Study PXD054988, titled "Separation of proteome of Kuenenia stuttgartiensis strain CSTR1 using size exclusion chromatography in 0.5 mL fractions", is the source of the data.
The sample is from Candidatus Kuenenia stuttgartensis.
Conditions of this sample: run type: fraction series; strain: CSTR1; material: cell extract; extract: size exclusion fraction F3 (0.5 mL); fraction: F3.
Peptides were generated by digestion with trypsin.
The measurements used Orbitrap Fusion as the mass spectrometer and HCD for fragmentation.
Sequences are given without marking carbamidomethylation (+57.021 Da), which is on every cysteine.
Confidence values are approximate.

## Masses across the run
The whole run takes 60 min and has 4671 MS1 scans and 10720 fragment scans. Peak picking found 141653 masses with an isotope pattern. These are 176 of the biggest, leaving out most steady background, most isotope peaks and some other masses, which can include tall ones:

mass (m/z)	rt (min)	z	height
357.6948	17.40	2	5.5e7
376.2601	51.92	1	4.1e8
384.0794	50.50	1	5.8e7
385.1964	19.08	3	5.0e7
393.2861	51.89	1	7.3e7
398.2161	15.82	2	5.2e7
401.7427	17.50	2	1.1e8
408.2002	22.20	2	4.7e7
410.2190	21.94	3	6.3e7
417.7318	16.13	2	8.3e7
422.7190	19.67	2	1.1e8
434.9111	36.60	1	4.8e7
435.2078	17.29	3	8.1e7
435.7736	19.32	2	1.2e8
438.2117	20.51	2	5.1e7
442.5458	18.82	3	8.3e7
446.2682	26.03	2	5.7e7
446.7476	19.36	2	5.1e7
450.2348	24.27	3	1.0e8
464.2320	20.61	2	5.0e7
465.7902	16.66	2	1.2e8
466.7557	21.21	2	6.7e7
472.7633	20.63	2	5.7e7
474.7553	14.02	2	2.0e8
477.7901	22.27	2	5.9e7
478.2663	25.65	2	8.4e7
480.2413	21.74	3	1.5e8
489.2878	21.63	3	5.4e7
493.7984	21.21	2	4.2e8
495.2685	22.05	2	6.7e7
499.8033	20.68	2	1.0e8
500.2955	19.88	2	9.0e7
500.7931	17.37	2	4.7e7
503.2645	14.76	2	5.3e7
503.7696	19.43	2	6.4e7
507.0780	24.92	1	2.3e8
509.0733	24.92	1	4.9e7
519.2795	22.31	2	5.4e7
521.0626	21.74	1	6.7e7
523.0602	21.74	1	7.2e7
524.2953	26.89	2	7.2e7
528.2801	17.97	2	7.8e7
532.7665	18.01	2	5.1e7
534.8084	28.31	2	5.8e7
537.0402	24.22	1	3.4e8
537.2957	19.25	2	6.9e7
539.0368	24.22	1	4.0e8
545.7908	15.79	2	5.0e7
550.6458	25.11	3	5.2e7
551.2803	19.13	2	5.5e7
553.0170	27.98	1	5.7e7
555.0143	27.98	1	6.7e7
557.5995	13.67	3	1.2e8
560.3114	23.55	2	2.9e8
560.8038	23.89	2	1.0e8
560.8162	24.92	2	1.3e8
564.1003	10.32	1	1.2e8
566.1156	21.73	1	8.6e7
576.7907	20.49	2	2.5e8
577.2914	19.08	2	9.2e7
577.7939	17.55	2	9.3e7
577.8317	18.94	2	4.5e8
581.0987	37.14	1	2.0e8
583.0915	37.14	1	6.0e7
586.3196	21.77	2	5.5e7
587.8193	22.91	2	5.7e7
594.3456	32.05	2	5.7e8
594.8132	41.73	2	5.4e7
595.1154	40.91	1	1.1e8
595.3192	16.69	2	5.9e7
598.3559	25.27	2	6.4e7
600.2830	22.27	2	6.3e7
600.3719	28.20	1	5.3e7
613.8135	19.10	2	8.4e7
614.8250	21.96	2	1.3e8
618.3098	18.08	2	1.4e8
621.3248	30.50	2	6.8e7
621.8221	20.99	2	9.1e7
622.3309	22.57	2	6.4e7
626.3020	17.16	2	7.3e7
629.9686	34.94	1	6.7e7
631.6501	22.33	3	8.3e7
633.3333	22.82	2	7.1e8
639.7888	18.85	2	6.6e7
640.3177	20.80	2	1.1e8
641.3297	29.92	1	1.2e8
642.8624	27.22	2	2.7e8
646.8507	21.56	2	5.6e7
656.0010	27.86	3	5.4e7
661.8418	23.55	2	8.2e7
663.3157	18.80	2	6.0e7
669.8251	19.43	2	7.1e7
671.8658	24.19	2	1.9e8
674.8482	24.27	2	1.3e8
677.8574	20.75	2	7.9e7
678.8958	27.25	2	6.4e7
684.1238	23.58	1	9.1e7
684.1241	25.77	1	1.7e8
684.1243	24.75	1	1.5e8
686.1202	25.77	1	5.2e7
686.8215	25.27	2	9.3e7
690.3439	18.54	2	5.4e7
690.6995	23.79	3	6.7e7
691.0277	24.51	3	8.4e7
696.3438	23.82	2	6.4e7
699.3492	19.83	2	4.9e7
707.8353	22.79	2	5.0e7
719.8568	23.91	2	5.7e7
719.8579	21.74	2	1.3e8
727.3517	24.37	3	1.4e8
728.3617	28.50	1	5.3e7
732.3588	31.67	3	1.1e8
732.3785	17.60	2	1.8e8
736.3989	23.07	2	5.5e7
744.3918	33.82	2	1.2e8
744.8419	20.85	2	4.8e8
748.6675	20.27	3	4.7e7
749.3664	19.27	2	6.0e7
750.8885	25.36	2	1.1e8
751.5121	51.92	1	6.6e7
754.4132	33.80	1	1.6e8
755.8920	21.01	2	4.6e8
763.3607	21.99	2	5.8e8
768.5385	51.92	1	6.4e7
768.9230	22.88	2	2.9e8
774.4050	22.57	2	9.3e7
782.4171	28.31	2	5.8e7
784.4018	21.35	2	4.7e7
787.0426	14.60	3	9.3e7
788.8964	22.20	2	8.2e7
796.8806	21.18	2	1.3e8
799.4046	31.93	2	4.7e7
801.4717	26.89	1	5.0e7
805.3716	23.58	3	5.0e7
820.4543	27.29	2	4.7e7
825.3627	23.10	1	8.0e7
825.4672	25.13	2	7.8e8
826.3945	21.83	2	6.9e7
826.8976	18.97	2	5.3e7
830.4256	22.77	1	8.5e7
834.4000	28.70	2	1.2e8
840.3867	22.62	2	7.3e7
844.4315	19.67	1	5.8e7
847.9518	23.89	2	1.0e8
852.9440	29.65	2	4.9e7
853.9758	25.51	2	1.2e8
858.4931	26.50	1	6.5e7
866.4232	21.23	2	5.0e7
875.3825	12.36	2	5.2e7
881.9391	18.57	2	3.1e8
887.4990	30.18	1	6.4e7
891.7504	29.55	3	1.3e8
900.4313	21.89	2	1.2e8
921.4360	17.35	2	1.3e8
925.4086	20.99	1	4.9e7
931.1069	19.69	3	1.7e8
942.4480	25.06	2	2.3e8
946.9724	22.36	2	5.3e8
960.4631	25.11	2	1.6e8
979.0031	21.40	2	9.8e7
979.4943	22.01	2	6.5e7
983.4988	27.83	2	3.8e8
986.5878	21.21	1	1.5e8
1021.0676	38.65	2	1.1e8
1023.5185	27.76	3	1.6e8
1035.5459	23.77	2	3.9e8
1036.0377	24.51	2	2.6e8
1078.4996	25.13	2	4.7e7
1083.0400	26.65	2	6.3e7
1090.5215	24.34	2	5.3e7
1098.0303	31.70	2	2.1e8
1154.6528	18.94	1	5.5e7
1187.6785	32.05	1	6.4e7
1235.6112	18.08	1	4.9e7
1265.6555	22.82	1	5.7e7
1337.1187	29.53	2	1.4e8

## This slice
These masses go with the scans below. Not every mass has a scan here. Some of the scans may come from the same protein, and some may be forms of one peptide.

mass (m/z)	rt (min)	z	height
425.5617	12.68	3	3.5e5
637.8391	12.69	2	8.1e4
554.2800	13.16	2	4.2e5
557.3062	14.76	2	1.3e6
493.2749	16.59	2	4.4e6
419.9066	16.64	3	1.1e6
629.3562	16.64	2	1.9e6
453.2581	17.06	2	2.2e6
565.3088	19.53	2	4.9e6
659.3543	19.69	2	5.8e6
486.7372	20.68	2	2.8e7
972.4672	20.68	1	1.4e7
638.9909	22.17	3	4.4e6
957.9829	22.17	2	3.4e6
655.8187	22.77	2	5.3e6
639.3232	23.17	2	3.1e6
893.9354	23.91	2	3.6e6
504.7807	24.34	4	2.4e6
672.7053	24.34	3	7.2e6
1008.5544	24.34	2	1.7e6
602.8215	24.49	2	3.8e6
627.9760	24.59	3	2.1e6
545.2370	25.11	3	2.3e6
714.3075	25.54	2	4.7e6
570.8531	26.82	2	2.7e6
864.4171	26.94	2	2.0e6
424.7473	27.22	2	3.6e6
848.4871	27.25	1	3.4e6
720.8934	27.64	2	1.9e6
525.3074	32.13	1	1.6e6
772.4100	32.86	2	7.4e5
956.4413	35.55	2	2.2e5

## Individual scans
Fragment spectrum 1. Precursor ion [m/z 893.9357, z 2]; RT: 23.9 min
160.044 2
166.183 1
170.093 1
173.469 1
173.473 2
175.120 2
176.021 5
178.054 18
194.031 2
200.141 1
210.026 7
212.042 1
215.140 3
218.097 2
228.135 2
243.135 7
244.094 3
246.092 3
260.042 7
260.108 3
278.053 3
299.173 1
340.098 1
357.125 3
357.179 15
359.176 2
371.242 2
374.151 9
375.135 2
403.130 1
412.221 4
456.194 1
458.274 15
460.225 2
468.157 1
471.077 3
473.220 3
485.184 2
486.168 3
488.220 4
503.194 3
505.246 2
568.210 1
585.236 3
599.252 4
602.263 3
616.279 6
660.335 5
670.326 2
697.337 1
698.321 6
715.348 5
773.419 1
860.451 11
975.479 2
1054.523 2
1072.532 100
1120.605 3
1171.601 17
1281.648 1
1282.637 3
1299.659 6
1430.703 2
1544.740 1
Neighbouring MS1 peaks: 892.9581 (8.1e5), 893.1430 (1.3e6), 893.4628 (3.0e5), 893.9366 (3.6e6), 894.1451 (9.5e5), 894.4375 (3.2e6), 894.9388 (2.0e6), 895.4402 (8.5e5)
Annotation: y1 +R = 175.120; y3 +PV = 371.242; y4 +S = 458.274; y6 +SD = 660.335; y7 +I = 773.419; y8 +S = 860.451; y9 +D = 975.479; y10 +P = 1072.532; y11 +V = 1171.601; y12 +Q = 1299.659; y13 +M = 1430.703; y14 +N = 1544.740; b2 +IE = 243.135; b3 +N = 357.179; b4 +M = 488.220; b5 +Q = 616.279; b6 +V = 715.348; y10-H2O = 1054.523; y12-H2O = 1281.648; y12-NH3 = 1282.637; b5-NH3 = 599.252; b6-H2O = 697.337; b6-NH3 = 698.321; a2 = 215.140; a4 = 460.225; internal QV-CO = 200.141; internal NM-CO = 218.097; internal QV = 228.135; internal EN = 244.094; internal NM = 246.092; internal MQ = 260.108; internal ENM-H2O = 357.125; internal MQV = 359.176; internal NMQ = 374.151; internal ENM = 375.135; internal NMQV = 473.220; internal ENMQ = 503.194
ID: IENMQVPDSISDSPVR (high, 99%)

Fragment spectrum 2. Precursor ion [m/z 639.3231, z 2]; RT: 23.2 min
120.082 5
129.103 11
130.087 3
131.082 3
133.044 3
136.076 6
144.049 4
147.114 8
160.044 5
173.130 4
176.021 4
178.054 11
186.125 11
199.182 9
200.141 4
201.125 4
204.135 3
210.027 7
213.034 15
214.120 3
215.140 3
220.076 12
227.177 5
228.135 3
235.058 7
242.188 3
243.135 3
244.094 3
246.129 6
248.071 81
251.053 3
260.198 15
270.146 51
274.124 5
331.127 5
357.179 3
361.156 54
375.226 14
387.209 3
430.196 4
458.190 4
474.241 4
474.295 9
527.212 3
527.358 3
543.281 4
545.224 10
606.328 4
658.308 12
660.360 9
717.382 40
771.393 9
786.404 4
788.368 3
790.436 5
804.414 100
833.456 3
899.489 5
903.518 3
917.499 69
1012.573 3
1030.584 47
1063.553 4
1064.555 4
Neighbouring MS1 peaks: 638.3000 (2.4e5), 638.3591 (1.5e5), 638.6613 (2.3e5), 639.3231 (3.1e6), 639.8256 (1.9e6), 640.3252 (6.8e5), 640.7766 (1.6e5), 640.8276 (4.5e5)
Annotation: y1 +K = 147.114; y2 +L = 260.198; y3 +D = 375.226; y4 +V = 474.295; y6 +GE = 660.360; y7 +G = 717.382; y8 +S = 804.414; y9 +L = 917.499; y10 +L = 1030.584; b2 +SC = 248.071; b3 +L = 361.156; b4 +L = 474.241; y1-H2O = 129.103; y1-NH3 = 130.087; y2-H2O = 242.188; y8-H2O = 786.404; y9-H2O = 899.489; y10-H2O = 1012.573; a2 = 220.076; internal LS-CO = 173.130; internal LL-CO = 199.182; internal LS = 201.125; internal LL = 227.177; internal GGE = 244.094; internal CL-CO = 246.129; internal CL = 274.124; internal SGGE = 331.127; internal CLL = 387.209; Imm-C(cam) = 133.044
ID: SCLLSGGEVDLK (high, 99%)

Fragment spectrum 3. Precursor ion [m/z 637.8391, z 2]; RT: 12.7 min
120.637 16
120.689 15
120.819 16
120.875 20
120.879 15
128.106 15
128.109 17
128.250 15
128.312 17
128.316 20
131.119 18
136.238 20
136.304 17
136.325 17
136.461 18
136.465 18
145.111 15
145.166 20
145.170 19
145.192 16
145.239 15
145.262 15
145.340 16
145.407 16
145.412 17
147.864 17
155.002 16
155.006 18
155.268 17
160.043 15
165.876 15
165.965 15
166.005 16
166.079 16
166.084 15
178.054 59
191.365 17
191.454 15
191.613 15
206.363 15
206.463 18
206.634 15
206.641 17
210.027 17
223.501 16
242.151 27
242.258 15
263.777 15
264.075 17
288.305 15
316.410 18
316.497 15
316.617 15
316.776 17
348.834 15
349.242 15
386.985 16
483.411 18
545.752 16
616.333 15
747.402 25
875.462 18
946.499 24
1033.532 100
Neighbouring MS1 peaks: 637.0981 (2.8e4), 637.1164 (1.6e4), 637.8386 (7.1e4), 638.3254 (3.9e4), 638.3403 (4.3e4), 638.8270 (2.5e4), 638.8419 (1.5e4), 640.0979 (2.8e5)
Annotation: y6 = 747.402; y7 +Q = 875.462; y8 +A = 946.499; y9 +S = 1033.532; b2 +LQ = 242.151
ID: LQSAQTEVDRK (fairly high, 90%)

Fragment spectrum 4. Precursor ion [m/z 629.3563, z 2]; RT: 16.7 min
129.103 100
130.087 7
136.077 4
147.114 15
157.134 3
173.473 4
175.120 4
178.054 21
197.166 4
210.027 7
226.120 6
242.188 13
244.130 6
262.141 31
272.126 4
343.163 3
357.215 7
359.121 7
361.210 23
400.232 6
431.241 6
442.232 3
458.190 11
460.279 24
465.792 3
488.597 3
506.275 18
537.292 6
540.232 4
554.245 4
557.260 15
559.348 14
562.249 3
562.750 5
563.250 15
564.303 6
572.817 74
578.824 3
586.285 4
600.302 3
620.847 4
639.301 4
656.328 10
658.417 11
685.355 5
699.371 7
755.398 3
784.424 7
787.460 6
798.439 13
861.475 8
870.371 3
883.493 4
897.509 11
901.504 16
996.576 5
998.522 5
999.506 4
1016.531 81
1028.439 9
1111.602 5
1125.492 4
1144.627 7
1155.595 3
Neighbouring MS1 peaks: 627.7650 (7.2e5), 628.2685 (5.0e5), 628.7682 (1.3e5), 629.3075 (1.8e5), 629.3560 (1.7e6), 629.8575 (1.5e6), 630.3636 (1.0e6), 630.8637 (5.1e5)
Annotation: y1 +K = 147.114; y2 +D = 262.141; y3 +V = 361.210; y4 +V = 460.279; y5 +V = 559.348; y6 +V = 658.417; y7 +E = 787.460; y8 +N = 901.504; y9 +D = 1016.531; y10 +K = 1144.627; y10++ = 572.817; b2 +IK = 242.188; b3 +D = 357.215; b5 +NE = 600.302; b6 +V = 699.371; b7 +V = 798.439; b8 +V = 897.509; b9 +V = 996.576; b10 +D = 1111.602; y1-H2O = 129.103; y1-NH3 = 130.087; y2-H2O = 244.130; y8-H2O = 883.493; y9-H2O = 998.522; y9-NH3 = 999.506; y10-NH3++ = 564.303; p-NH3++ = 620.847; internal NEV = 343.163; internal DNE = 359.121; internal NEVV = 442.232; internal DNEV = 458.190
ID: IKDNEVVVVDK (high, 99%)

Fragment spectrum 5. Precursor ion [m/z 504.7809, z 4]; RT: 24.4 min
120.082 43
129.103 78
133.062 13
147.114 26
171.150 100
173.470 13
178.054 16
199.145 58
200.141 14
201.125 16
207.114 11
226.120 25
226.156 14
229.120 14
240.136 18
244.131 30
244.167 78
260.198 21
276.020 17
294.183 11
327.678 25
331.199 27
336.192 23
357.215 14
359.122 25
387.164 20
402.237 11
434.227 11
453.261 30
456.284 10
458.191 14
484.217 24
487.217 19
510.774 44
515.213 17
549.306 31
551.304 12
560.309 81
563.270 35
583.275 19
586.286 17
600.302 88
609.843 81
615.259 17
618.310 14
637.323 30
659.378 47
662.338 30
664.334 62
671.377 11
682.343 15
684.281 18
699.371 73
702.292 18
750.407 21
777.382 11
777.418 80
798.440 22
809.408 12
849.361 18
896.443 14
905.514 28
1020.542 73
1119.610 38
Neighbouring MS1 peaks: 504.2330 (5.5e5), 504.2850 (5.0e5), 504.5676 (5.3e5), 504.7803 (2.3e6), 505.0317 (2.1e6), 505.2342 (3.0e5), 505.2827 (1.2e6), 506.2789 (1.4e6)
Compared with scan 4, the neutral mass is about 758.40 Da heavier. Shared peaks include scan 4's b3, b5, b6, b7 and y1. Shifted by that mass: that scan's y2 to 1020.542 (y9 here), y3 to 1119.610 (y10 here).
Annotation: y1 +K = 147.114; y2 +P = 244.167; y3 +S = 331.199; y4 +A = 402.237; y5 +F = 549.306; y6 +D = 664.334; y7 +L = 777.418; y8 +K = 905.514; y8++ = 453.261; y9 +D = 1020.542; y9++ = 510.774; y10 +V = 1119.610; y10++ = 560.309; y11++ +V = 609.843; y12++ +V = 659.378; b3 +IKD = 357.215; b5 +NE = 600.302; b6 +V = 699.371; b7 +V = 798.440; y1-H2O = 129.103; y2-H2O = 226.156; y10-H2O++ = 551.304; b5-NH3 = 583.275; b6-NH3 = 682.343; a6 = 671.377; internal VV-CO = 171.150; internal VV = 199.145; internal EV-CO = 201.125; internal EV = 229.120; internal KD = 244.131; internal DNE = 359.122; internal VDKL = 456.284; internal DNEV = 458.191; internal KDNE = 487.217; Imm-F = 120.082
ID: IKDNEVVVVDKLDFASPK (high, 99%)

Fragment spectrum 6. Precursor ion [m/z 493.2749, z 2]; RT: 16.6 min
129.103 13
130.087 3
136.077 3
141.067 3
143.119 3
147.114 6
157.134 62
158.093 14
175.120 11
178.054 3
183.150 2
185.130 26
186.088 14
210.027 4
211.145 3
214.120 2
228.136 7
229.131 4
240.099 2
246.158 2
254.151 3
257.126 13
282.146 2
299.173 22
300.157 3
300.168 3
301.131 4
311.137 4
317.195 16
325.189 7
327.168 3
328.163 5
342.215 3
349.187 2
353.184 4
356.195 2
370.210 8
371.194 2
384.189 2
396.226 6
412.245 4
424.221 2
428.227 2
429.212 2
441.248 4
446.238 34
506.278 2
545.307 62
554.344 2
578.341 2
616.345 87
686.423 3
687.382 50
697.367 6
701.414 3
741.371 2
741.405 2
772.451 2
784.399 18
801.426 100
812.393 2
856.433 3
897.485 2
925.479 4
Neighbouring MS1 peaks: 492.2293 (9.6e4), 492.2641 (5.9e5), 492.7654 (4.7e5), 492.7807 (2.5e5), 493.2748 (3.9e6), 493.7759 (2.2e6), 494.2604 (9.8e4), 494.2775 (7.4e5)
Annotation: y1 +R = 175.120; y2 +A = 246.158; y5 +DAL = 545.307; y6 +A = 616.345; y8 +GQ = 801.426; b2 +AL = 185.130; b4 +GQ = 370.210; b5 +A = 441.248; y1-NH3 = 158.093; y2-NH3 = 229.131; y3-NH3 = 342.215; y8-NH3 = 784.399; y9-NH3 = 897.485; b4-NH3 = 353.184; b5-NH3 = 424.221; a2 = 157.134; internal GQ = 186.088; internal GQA = 257.126; internal LGQ = 299.173; internal DAL = 300.157; internal ADAL = 371.194
ID: ALGQADALAR (low, 45%); or ALGQDAALAR (very low, 10%)

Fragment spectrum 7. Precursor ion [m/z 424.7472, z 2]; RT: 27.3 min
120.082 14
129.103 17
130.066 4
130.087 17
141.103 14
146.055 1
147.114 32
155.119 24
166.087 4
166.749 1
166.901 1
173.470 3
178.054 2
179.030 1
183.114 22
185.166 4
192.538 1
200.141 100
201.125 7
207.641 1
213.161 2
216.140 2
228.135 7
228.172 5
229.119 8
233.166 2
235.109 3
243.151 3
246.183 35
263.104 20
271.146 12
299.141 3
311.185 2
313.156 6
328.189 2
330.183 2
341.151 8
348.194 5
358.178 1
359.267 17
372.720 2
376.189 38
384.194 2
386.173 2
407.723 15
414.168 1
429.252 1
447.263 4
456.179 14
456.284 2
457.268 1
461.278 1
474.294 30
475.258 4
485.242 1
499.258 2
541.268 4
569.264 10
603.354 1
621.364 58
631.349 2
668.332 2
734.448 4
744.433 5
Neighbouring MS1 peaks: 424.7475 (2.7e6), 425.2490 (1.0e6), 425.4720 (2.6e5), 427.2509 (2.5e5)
Annotation: y1 +K = 147.114; y2 +V = 246.183; y3 +I = 359.267; y4 +D = 474.294; y5 +F = 621.364; y5++ = 311.185; y6 +I = 734.448; b2 +NI = 228.135; y1-H2O = 129.103; y1-NH3 = 130.087; y2-H2O = 228.172; y4-H2O = 456.284; y4-NH3 = 457.268; y5-H2O = 603.354; b3-NH3 = 358.178; a2 = 200.141; internal IV-CO = 185.166; internal DI-CO = 201.125; internal IV = 213.161; internal DI = 229.119; internal FD-CO = 235.109; internal FD = 263.104; internal DIV = 328.189; internal IFD = 376.189; internal FDIV = 475.258; Imm-F = 120.082
ID: NIFDIVK (high, 99%)

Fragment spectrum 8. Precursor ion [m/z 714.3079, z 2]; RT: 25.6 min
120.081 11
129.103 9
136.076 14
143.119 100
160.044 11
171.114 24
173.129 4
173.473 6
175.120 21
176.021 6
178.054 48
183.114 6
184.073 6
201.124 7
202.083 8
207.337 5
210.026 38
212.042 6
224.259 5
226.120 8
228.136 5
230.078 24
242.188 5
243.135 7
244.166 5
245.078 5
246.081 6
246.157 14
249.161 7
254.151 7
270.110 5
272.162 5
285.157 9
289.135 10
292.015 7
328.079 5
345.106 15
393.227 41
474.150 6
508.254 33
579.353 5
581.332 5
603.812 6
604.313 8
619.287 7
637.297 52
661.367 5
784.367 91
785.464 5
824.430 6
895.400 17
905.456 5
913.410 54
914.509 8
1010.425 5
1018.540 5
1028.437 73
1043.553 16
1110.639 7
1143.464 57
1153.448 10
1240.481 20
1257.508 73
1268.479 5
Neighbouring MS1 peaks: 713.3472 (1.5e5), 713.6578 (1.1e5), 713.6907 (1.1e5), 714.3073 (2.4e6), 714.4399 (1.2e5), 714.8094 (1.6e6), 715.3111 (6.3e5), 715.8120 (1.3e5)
Annotation: y1 +R = 175.120; y2 +A = 246.157; y3 +F = 393.227; y4 +D = 508.254; y5 +E = 637.297; y6 +F = 784.367; y7 +E = 913.410; y8 +D = 1028.437; y9 +D = 1143.464; y10 +N = 1257.508; b2 +GI = 171.114; b3 +N = 285.157; y5-H2O = 619.287; y7-H2O = 895.400; y8-H2O = 1010.425; y10-NH3 = 1240.481; a2 = 143.119; internal ND-CO = 202.083; internal IN = 228.136; internal ND = 230.078; internal DE = 245.078; internal NDD = 345.106; internal NDDE = 474.150; Imm-F = 120.081
ID: GINDDEFEDFAR (high, 99%)

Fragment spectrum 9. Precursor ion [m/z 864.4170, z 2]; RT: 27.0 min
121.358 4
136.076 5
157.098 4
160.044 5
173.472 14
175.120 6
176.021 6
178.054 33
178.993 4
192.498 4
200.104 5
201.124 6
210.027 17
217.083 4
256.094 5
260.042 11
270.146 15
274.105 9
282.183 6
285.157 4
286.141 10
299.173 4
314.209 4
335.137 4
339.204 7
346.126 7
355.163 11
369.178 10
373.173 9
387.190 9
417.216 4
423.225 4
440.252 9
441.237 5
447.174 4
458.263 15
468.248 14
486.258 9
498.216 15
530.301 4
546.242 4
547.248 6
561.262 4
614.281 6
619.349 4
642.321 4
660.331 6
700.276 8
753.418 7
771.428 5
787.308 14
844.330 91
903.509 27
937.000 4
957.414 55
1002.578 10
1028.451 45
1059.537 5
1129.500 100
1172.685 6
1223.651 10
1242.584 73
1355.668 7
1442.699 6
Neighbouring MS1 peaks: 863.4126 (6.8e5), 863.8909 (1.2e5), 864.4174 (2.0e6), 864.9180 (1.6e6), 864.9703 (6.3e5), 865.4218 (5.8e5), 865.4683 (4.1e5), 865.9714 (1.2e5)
Annotation: y1 +R = 175.120; y3 +CY = 498.216; y5 +SD = 700.276; y6 +S = 787.308; y7 +G = 844.330; y8 +I = 957.414; y9 +A = 1028.451; y10 +T = 1129.500; y11 +I = 1242.584; y12 +I = 1355.668; y13 +S = 1442.699; b2 +VG = 157.098; b3 +E = 286.141; b4 +S = 373.173; b5 +I = 486.258; b8 +ITA = 771.428; b4-H2O = 355.163; b5-H2O = 468.248; b8-H2O = 753.418; a5 = 458.263; internal SI = 201.124; internal ES = 217.083; internal GES-H2O = 256.094; internal GES = 274.105; internal SII = 314.209; internal GESI = 387.190; Imm-Y = 136.076
ID: VGESIITAIGSSDCYR (high, 99%)

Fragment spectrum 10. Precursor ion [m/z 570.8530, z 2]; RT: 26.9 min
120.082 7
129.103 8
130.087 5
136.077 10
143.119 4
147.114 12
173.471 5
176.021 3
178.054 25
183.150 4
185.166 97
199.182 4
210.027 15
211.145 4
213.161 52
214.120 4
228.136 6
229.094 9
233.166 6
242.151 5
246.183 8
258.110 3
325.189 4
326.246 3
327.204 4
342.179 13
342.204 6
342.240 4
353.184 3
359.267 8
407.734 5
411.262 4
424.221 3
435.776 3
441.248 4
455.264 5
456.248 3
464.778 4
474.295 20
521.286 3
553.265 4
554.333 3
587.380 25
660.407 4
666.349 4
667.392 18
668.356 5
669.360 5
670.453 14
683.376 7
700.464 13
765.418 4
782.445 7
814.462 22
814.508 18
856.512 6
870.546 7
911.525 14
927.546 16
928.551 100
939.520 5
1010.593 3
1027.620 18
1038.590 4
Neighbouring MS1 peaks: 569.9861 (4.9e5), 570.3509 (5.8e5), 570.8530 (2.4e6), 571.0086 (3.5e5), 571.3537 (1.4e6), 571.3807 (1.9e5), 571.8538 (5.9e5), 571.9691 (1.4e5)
Annotation: y1 +K = 147.114; y2 +V = 246.183; y3 +I = 359.267; y4 +D = 474.295; y5 +I = 587.380; y6 +L = 700.464; y7 +N = 814.508; y8 +N = 928.551; y8++ = 464.778; y9 +V = 1027.620; b2 +IV = 213.161; b3 +N = 327.204; b4 +N = 441.248; b5 +L = 554.333; b7 +ID = 782.445; y1-H2O = 129.103; y1-NH3 = 130.087; y3-NH3 = 342.240; y8-NH3 = 911.525; y9-NH3 = 1010.593; b4-NH3 = 424.221; b7-NH3 = 765.418; a2 = 185.166; internal VN = 214.120; internal NL = 228.136; internal NN = 229.094; internal NNL = 342.179; internal LID = 342.204; internal NNLI = 455.264; internal NLID = 456.248
ID: IVNNLIDIVK (high, 99%)

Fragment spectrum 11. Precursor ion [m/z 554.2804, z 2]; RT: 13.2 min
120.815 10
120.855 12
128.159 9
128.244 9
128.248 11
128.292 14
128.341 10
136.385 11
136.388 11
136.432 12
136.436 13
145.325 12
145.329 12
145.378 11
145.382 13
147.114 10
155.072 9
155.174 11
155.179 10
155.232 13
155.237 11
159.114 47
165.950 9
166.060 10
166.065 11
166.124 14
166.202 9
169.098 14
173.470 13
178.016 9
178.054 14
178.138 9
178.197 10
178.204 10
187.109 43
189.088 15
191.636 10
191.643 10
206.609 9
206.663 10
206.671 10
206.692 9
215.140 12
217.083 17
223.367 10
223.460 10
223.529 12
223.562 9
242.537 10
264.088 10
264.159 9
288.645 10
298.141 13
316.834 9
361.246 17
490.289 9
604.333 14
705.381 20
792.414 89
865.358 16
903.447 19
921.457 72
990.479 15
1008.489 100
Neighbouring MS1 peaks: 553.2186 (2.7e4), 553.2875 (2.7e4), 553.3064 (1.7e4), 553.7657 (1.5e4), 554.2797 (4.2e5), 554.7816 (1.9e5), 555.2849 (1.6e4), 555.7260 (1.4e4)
Annotation: y1 +K = 147.114; y3 +TL = 361.246; y4 +E = 490.289; y5 +N = 604.333; y6 +T = 705.381; y7 +S = 792.414; y8 +E = 921.457; y9 +S = 1008.489; b2 +VS = 187.109; y8-H2O = 903.447; y9-H2O = 990.479; b2-H2O = 169.098; b3-H2O = 298.141; a2 = 159.114; internal ST = 189.088; internal TL = 215.140; internal SE = 217.083
ID: VSESTNETLK (high, 99%)

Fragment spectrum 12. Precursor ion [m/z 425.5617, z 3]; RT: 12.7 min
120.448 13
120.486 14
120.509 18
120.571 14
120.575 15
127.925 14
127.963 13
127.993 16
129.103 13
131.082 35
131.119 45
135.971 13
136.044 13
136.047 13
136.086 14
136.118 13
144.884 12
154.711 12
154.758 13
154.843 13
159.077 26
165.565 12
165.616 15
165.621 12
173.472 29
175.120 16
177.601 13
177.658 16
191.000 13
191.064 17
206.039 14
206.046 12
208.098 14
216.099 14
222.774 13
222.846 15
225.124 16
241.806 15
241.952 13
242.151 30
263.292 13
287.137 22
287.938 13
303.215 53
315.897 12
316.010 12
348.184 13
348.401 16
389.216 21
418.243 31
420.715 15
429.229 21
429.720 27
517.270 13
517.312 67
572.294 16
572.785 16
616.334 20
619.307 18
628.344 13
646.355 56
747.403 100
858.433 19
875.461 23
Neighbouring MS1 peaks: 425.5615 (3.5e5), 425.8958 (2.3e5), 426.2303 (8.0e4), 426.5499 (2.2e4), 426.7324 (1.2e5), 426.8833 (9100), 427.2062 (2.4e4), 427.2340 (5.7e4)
Same neutral mass as scan 3, at another charge and at about the same time. Recurring here: scan 3's b2, y6 and y7.
Annotation: y2 +RK = 303.215; y3 +D = 418.243; y4 +V = 517.312; y5 +E = 646.355; y6 +T = 747.403; y7 +Q = 875.461; y9++ +SA = 517.270; b2 +LQ = 242.151; y1-H2O = 129.103; y5-H2O = 628.344; y7-NH3 = 858.433; y7-H2O++ = 429.229; y7-NH3++ = 429.720; y10-H2O++ = 572.294; y10-NH3++ = 572.785; b2-NH3 = 225.124; internal QSA = 287.137
ID: LQSAQTEVDRK (high, 99%)

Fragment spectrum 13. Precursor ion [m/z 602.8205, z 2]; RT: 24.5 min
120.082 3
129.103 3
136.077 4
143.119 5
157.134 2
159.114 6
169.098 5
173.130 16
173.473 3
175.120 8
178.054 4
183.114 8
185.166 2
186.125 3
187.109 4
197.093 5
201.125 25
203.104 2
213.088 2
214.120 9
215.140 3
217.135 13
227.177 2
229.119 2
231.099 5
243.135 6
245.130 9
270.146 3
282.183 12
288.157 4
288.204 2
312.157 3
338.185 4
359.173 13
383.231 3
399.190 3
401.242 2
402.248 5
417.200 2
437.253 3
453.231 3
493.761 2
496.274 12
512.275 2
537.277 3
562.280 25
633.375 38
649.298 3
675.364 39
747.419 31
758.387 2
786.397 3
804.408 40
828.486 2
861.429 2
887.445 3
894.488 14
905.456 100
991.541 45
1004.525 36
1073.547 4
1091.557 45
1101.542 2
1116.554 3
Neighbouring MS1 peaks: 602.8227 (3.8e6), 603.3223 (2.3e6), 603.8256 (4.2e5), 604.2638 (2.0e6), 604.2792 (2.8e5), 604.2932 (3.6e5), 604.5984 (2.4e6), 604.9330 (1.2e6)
Annotation: y1 +R = 175.120; y2 +L = 288.204; y3 +N = 402.248; y4 +C = 562.280; y5 +L = 675.364; y5++ = 338.185; y6 +E = 804.408; y7 +T = 905.456; y7++ = 453.231; y8 +V = 1004.525; y9 +S = 1091.557; b2 +IS = 201.125; b4 +VT = 401.242; y6-H2O = 786.397; y7-H2O = 887.445; y8-H2O++ = 493.761; y9-H2O = 1073.547; y9-H2O++ = 537.277; b2-H2O = 183.114; b3-H2O = 282.183; b4-H2O = 383.231; b5-H2O = 512.275; a2 = 173.130; internal SV-CO = 159.114; internal SV-H2O = 169.098; internal SV = 187.109; internal TE-CO = 203.104; internal TE-H2O = 213.088; internal EL-CO = 215.140; internal TE = 231.099; internal EL = 243.135; internal SVT-H2O = 270.146; internal SVT = 288.157; internal SVTE = 417.200
ID: ISVTELCNLR (high, 99%)

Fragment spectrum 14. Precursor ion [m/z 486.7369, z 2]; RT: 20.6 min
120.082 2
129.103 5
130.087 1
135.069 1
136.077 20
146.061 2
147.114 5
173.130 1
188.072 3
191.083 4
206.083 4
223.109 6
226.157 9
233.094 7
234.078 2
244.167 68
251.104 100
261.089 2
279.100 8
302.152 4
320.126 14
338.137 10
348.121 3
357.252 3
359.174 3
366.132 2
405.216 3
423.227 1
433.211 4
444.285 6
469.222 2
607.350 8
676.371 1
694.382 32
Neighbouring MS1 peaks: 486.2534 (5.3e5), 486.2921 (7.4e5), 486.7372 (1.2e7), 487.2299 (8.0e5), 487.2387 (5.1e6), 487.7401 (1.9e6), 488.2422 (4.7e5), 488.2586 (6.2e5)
Annotation: y1 +K = 147.114; y2 +P = 244.167; y3 +I = 357.252; y4 +S = 444.285; y5 +Y = 607.350; y6 +S = 694.382; b2 +DY = 279.100; b3 +S = 366.132; y1-H2O = 129.103; y1-NH3 = 130.087; y2-H2O = 226.157; y6-H2O = 676.371; b2-H2O = 261.089; b3-H2O = 348.121; a2 = 251.104; a3 = 338.137; Imm-Y = 136.077
ID: DYSYSIPK (high, 99%)

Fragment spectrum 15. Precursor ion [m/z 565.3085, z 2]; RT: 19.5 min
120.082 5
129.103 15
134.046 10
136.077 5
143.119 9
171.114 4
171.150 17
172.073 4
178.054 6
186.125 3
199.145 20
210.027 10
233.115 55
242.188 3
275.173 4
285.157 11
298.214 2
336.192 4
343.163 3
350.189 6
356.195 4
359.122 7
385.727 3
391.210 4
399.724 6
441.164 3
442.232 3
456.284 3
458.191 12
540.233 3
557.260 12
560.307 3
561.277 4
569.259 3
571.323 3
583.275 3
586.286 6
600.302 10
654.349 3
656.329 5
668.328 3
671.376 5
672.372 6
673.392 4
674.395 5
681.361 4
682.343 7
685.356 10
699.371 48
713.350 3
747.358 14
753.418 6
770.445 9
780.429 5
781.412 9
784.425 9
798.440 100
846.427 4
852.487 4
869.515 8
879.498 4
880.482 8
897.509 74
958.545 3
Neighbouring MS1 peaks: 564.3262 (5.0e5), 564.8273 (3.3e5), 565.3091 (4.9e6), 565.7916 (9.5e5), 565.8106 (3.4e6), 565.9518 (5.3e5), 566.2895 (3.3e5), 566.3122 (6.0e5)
Compared with scan 4, the neutral mass is about 128.10 Da lighter. The peaks in common include scan 4's b2, b5, b6, b7 and b8. Shifted by that mass: that scan's y2 to 134.046 (y1 here), y3 to 233.115 (y2 here).
Annotation: y1 +D = 134.046; y2 +V = 233.115; b2 +IK = 242.188; b5 +DNE = 600.302; b6 +V = 699.371; b6++ = 350.189; b7 +V = 798.440; b7++ = 399.724; b8 +V = 897.509; b5-NH3 = 583.275; b6-H2O = 681.361; b6-NH3 = 682.343; b7-H2O = 780.429; b7-NH3 = 781.412; b7-NH3++ = 391.210; b8-H2O = 879.498; b8-NH3 = 880.482; a6 = 671.376; a7 = 770.445; a8 = 869.515; internal VV-CO = 171.150; internal VV = 199.145; internal VVV = 298.214; internal NEV = 343.163; internal DNE = 359.122; internal NEVV = 442.232; internal DNEV = 458.191
ID: IKDNEVVVVD (fairly high, 95%)

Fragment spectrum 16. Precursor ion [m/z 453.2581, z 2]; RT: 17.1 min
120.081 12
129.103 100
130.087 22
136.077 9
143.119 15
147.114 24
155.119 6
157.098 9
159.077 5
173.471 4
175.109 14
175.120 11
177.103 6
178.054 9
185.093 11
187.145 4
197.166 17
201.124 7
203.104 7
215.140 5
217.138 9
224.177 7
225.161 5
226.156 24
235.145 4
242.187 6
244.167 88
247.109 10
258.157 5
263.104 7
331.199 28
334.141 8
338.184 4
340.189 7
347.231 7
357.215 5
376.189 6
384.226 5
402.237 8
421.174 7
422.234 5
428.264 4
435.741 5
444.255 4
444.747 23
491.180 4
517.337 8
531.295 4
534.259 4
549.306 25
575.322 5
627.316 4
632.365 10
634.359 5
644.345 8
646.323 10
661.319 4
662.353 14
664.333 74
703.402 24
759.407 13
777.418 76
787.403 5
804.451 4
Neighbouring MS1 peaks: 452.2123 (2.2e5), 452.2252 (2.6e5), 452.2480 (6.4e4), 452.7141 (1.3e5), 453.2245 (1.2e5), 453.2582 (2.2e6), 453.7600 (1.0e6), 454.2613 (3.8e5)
Relative to scan 5, this peptide measures about 1110.59 Da lighter. The peaks in common include scan 5's y1, y2, y3, y4, y5, y6 and y7.
Annotation: y1 +K = 147.114; y2 +P = 244.167; y3 +S = 331.199; y4 +A = 402.237; y5 +F = 549.306; y6 +D = 664.333; y7 +L = 777.418; b2 +KL = 242.187; b3 +D = 357.215; b5 +FA = 575.322; b6 +S = 662.353; b7 +P = 759.407; y1-H2O = 129.103; y1-NH3 = 130.087; y2-H2O = 226.156; y4-H2O = 384.226; y5-H2O = 531.295; y6-H2O = 646.323; b2-H2O = 224.177; b2-NH3 = 225.161; b3-NH3 = 340.189; b6-H2O = 644.345; a6 = 634.359; p-H2O++ = 444.255; p-NH3++ = 444.747; internal SP-CO = 157.098; internal AS = 159.077; internal SP = 185.093; internal DF = 263.104; internal DFA = 334.141; internal LDF = 376.189; internal DFAS = 421.174; Imm-F = 120.081
ID: KLDFASPK (high, 99%)

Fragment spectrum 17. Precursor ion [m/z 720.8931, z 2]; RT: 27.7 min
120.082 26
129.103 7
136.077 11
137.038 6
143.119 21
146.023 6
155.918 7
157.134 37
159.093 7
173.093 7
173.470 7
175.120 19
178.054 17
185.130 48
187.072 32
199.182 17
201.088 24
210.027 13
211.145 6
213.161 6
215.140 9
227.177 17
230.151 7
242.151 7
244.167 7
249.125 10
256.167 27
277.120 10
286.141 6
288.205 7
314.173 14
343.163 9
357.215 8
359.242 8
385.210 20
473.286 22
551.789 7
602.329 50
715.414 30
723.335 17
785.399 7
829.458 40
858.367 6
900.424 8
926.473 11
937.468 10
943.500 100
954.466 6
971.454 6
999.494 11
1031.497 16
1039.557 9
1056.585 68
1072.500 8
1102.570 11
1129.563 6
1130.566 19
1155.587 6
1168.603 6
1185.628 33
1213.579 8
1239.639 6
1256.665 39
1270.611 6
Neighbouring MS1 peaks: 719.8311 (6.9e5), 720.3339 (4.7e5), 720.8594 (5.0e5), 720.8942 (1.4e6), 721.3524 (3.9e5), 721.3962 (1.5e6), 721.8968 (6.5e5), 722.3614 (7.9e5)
Annotation: y1 +R = 175.120; y2 +I = 288.205; y3 +A = 359.242; y4 +N = 473.286; y5 +E = 602.329; y6 +I = 715.414; y7 +N = 829.458; y8 +N = 943.500; y9 +L = 1056.585; y10 +E = 1185.628; y11 +A = 1256.665; b2 +AL = 185.130; b3 +A = 256.167; b4 +E = 385.210; y8-NH3 = 926.473; y9-NH3 = 1039.557; y10-NH3 = 1168.603; y11-NH3 = 1239.639; a2 = 157.134; a4 = 357.215; internal AE-CO = 173.093; internal AE = 201.088; internal LAE = 314.173
ID: ALAELNNIENAIR (high, 99%)

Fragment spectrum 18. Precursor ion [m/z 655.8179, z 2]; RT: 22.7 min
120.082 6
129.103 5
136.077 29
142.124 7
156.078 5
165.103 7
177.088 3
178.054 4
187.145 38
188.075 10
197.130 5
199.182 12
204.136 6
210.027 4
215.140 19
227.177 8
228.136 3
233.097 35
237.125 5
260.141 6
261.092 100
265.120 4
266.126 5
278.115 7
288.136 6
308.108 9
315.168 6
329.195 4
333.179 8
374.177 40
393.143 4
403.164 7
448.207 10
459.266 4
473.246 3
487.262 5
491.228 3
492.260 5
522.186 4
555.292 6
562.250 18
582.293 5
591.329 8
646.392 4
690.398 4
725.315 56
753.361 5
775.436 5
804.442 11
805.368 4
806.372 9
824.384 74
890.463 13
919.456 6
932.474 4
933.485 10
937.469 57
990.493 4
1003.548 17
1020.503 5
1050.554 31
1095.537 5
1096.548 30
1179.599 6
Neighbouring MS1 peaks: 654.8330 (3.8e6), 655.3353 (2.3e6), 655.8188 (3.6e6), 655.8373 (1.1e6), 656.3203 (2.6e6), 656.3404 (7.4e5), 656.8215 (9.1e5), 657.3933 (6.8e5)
Annotation: y2 +GK = 204.136; y3 +E = 333.179; y4 +D = 448.207; y5 +N = 562.250; y6 +Y = 725.315; y7 +V = 824.384; y8 +I = 937.469; y9 +I = 1050.554; y10 +E = 1179.599; b2 +ME = 261.092; b3 +I = 374.177; b4 +I = 487.262; y1-H2O = 129.103; y3-H2O = 315.168; y7-H2O = 806.372; y8-H2O = 919.456; a2 = 233.097; a4 = 459.266; internal II-CO = 199.182; internal II = 227.177; internal YN = 278.115; internal YND = 393.143; internal YNDE = 522.186; Imm-Y = 136.077
ID: MEIIVYNDEGK (high, 99%)

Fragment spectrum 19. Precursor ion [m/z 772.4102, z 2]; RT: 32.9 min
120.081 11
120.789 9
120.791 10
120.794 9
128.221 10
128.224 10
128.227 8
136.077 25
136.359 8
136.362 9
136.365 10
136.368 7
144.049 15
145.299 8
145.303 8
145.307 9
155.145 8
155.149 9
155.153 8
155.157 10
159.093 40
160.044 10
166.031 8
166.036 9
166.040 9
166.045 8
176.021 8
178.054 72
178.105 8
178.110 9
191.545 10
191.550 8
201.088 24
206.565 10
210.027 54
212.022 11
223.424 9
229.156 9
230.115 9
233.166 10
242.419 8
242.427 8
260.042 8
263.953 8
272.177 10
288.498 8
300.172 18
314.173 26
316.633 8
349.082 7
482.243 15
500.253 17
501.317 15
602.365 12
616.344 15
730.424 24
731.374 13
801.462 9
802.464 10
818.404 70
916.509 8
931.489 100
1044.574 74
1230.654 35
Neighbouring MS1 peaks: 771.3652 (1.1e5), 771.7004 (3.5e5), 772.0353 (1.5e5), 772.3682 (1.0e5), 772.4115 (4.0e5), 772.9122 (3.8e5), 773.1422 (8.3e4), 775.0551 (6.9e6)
Annotation: y4 = 501.317; y5 +D = 616.344; y6 +D = 731.374; y7 +S = 818.404; y8 +L = 931.489; y9 +L = 1044.574; y10 +W = 1230.654; b2 +EA = 201.088; b3 +L = 314.173; b4 +W = 500.253; b4-H2O = 482.243; internal LW-CO = 272.177; internal LW = 300.172; Imm-W = 159.093
ID: EALWLLSDDLVNR (high, 99%)

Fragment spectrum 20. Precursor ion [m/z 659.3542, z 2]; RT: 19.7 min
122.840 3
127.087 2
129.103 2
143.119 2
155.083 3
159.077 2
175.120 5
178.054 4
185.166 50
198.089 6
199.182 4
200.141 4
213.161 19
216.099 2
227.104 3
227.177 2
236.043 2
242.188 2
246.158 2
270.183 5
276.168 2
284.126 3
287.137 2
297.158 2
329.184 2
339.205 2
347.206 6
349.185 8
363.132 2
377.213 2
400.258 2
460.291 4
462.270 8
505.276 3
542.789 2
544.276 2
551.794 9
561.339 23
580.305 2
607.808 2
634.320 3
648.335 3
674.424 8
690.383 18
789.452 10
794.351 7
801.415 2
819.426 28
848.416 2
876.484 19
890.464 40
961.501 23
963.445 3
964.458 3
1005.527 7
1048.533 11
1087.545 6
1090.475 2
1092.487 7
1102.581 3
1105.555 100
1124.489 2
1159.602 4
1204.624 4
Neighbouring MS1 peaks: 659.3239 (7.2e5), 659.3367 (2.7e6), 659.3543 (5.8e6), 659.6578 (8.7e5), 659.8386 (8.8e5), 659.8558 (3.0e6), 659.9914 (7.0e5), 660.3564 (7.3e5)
Annotation: y1 +R = 175.120; y2 +A = 246.158; y3 +T = 347.206; y4 +I = 460.291; y5 +T = 561.339; y6 +E = 690.383; y7 +E = 819.426; y8 +A = 890.464; y9 +A = 961.501; y10 +S = 1048.533; y11 +G = 1105.555; y12 +V = 1204.624; b2 +LV = 213.161; b3 +G = 270.183; y7-H2O = 801.415; y11-H2O = 1087.545; y11-H2O++ = 544.276; b4-H2O = 339.205; a2 = 185.166; a3 = 242.188; internal SA = 159.077; internal GSA-H2O = 198.089; internal GSA = 216.099; internal GSAA = 287.137
ID: LVGSAAEETITAR (high, 99%)

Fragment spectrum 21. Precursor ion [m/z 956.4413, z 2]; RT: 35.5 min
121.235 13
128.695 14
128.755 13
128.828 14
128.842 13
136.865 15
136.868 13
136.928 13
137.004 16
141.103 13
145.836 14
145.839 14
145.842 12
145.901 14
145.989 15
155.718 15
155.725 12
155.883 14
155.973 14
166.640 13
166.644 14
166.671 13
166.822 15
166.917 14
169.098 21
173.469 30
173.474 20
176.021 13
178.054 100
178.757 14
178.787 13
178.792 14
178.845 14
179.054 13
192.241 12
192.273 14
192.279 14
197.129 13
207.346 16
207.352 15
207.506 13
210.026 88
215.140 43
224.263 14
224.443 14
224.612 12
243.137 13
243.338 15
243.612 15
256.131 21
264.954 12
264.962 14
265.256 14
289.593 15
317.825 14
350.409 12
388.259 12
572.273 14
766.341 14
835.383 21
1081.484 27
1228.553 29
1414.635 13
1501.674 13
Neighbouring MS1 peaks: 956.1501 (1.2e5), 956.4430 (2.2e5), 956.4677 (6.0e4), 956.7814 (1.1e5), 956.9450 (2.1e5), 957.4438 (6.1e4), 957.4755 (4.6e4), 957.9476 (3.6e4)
Annotation: y6 = 766.341; y9 +SDL = 1081.484; y10 +F = 1228.553; y11 +W = 1414.635; y12 +S = 1501.674; y14++ +PA = 835.383; b2 +EI = 243.137; a2 = 215.140
ID: EIPASWFSDLFENDNK (fairly high, 90%)

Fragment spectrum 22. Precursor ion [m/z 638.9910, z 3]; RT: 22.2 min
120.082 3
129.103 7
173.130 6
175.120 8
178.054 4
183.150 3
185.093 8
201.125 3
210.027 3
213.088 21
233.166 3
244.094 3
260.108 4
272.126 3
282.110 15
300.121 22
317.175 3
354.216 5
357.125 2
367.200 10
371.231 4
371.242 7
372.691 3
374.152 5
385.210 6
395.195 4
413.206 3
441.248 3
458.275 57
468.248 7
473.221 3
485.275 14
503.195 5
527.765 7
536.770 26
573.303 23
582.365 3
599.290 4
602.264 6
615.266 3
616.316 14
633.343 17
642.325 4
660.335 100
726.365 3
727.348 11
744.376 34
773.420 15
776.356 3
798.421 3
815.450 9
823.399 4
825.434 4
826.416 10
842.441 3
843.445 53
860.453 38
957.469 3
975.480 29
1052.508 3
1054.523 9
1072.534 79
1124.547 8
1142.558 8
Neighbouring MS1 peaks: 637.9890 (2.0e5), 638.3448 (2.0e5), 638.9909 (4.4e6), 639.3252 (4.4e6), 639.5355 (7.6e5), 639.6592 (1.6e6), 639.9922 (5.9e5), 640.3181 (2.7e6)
Compared with scan 1, this peptide measures about 128.09 Da heavier. Recurring here: that scan's y1, y3, y4, y6, y7, y8, y9 and y10. Shifted by that mass: that scan's b2 to 371.231 (b3 here), b3 to 485.275 (b4 here), b4 to 616.316 (b5 here), b5 to 744.376 (b6 here), b6 to 843.445 (b7 here).
Annotation: y1 +R = 175.120; y3 +PV = 371.242; y4 +S = 458.275; y5 +D = 573.303; y6 +S = 660.335; y7 +I = 773.420; y8 +S = 860.453; y9 +D = 975.480; y10 +P = 1072.534; y10++ = 536.770; b3 +KIE = 371.231; b4 +N = 485.275; b5 +M = 616.316; b6 +Q = 744.376; b6++ = 372.691; b7 +V = 843.445; b10 +PDS = 1142.558; y3-NH3 = 354.216; y4-NH3 = 441.248; y6-H2O = 642.325; y8-H2O = 842.441; y9-H2O = 957.469; y10-H2O = 1054.523; y10-H2O++ = 527.765; b4-NH3 = 468.248; b5-NH3 = 599.290; b6-H2O = 726.365; b6-NH3 = 727.348; b7-H2O = 825.434; b7-NH3 = 826.416; b10-H2O = 1124.547; a7 = 815.450; internal SI-CO = 173.130; internal SP = 185.093; internal SI = 201.125; internal PD = 213.088; internal EN = 244.094; internal MQ = 260.108; internal PDS-H2O = 282.110; internal PDS = 300.121; internal NMQ = 374.152; internal PDSI = 413.206; internal NMQV = 473.221; internal ENMQ = 503.195; internal PDSISD = 615.266
ID: KIENMQVPDSISDSPVR (high, 99%)

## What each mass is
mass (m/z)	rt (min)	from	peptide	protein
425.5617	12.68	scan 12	LQSAQTEVDRK	Uncharacterized protein (Q1Q297)
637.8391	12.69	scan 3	LQSAQTEVDRK	Uncharacterized protein (Q1Q297)
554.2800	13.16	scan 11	VSESTNETLK	Putative membrane protein (Q1PYN5)
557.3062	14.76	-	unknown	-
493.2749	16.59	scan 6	ALGQADALAR (only a guess)	-
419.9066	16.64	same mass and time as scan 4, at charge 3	IKDNEVVVVDK	rplD
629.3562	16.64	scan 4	IKDNEVVVVDK	rplD
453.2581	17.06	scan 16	KLDFASPK	rplD
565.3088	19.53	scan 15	IKDNEVVVVD	rplD
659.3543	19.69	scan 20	LVGSAAEETITAR	Uncharacterized protein (Q1Q297)
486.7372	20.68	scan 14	DYSYSIPK	rplD
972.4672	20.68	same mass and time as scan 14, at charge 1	DYSYSIPK	rplD
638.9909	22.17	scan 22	KIENMQVPDSISDSPVR	rplD
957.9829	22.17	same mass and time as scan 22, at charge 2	KIENMQVPDSISDSPVR	rplD
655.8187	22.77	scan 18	MEIIVYNDEGK	rplD
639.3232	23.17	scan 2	SCLLSGGEVDLK	MoaA
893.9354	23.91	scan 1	IENMQVPDSISDSPVR	rplD
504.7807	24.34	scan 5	IKDNEVVVVDKLDFASPK	rplD
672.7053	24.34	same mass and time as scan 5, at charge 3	IKDNEVVVVDKLDFASPK	rplD
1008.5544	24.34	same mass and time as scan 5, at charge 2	IKDNEVVVVDKLDFASPK	rplD
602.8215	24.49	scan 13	ISVTELCNLR	MoaA
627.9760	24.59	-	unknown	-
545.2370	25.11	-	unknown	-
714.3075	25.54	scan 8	GINDDEFEDFAR	MoaA
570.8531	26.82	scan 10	IVNNLIDIVK	Putative membrane protein (Q1PYN5)
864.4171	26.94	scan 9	VGESIITAIGSSDCYR	Uncharacterized protein (Q1Q297)
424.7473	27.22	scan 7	NIFDIVK	Uncharacterized protein (Q1Q297)
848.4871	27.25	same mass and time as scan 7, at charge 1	NIFDIVK	Uncharacterized protein (Q1Q297)
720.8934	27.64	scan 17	ALAELNNIENAIR	Putative membrane protein (Q1PYN5)
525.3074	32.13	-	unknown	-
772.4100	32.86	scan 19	EALWLLSDDLVNR	Putative membrane protein (Q1PYN5)
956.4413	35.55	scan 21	EIPASWFSDLFENDNK	Putative membrane protein (Q1PYN5)

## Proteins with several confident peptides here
- Scans 1, 4, 5, 14, 15, 16, 18 and 22: 8 peptides of Large ribosomal subunit protein uL4 (rplD, Q1Q137, Kuenenia stuttgartiensis). These scans cover residues 1-28, 95-102 and 117-134 of its 203 residues.
- Scans 2, 8 and 13: 3 peptides of GTP 3',8-cyclase (MoaA, Q1PWN1, Kuenenia stuttgartiensis). These scans cover residues 21-30, 170-181 and 277-288 of its 328 residues.
- Scans 3, 7, 9, 12 and 20: 4 peptides of Uncharacterized protein (KsCSTR_17910, Q1Q297, Kuenenia stuttgartiensis). These scans cover residues 127-133, 178-206 and 250-260 of its 338 residues.
- Scans 10, 11, 17, 19 and 21: 5 peptides of Putative membrane protein (KsCSTR_10690, Q1PYN5, Kuenenia stuttgartiensis). These scans cover residues 11-20, 466-478, 630-642, 762-771 and 819-834 of its 1136 residues.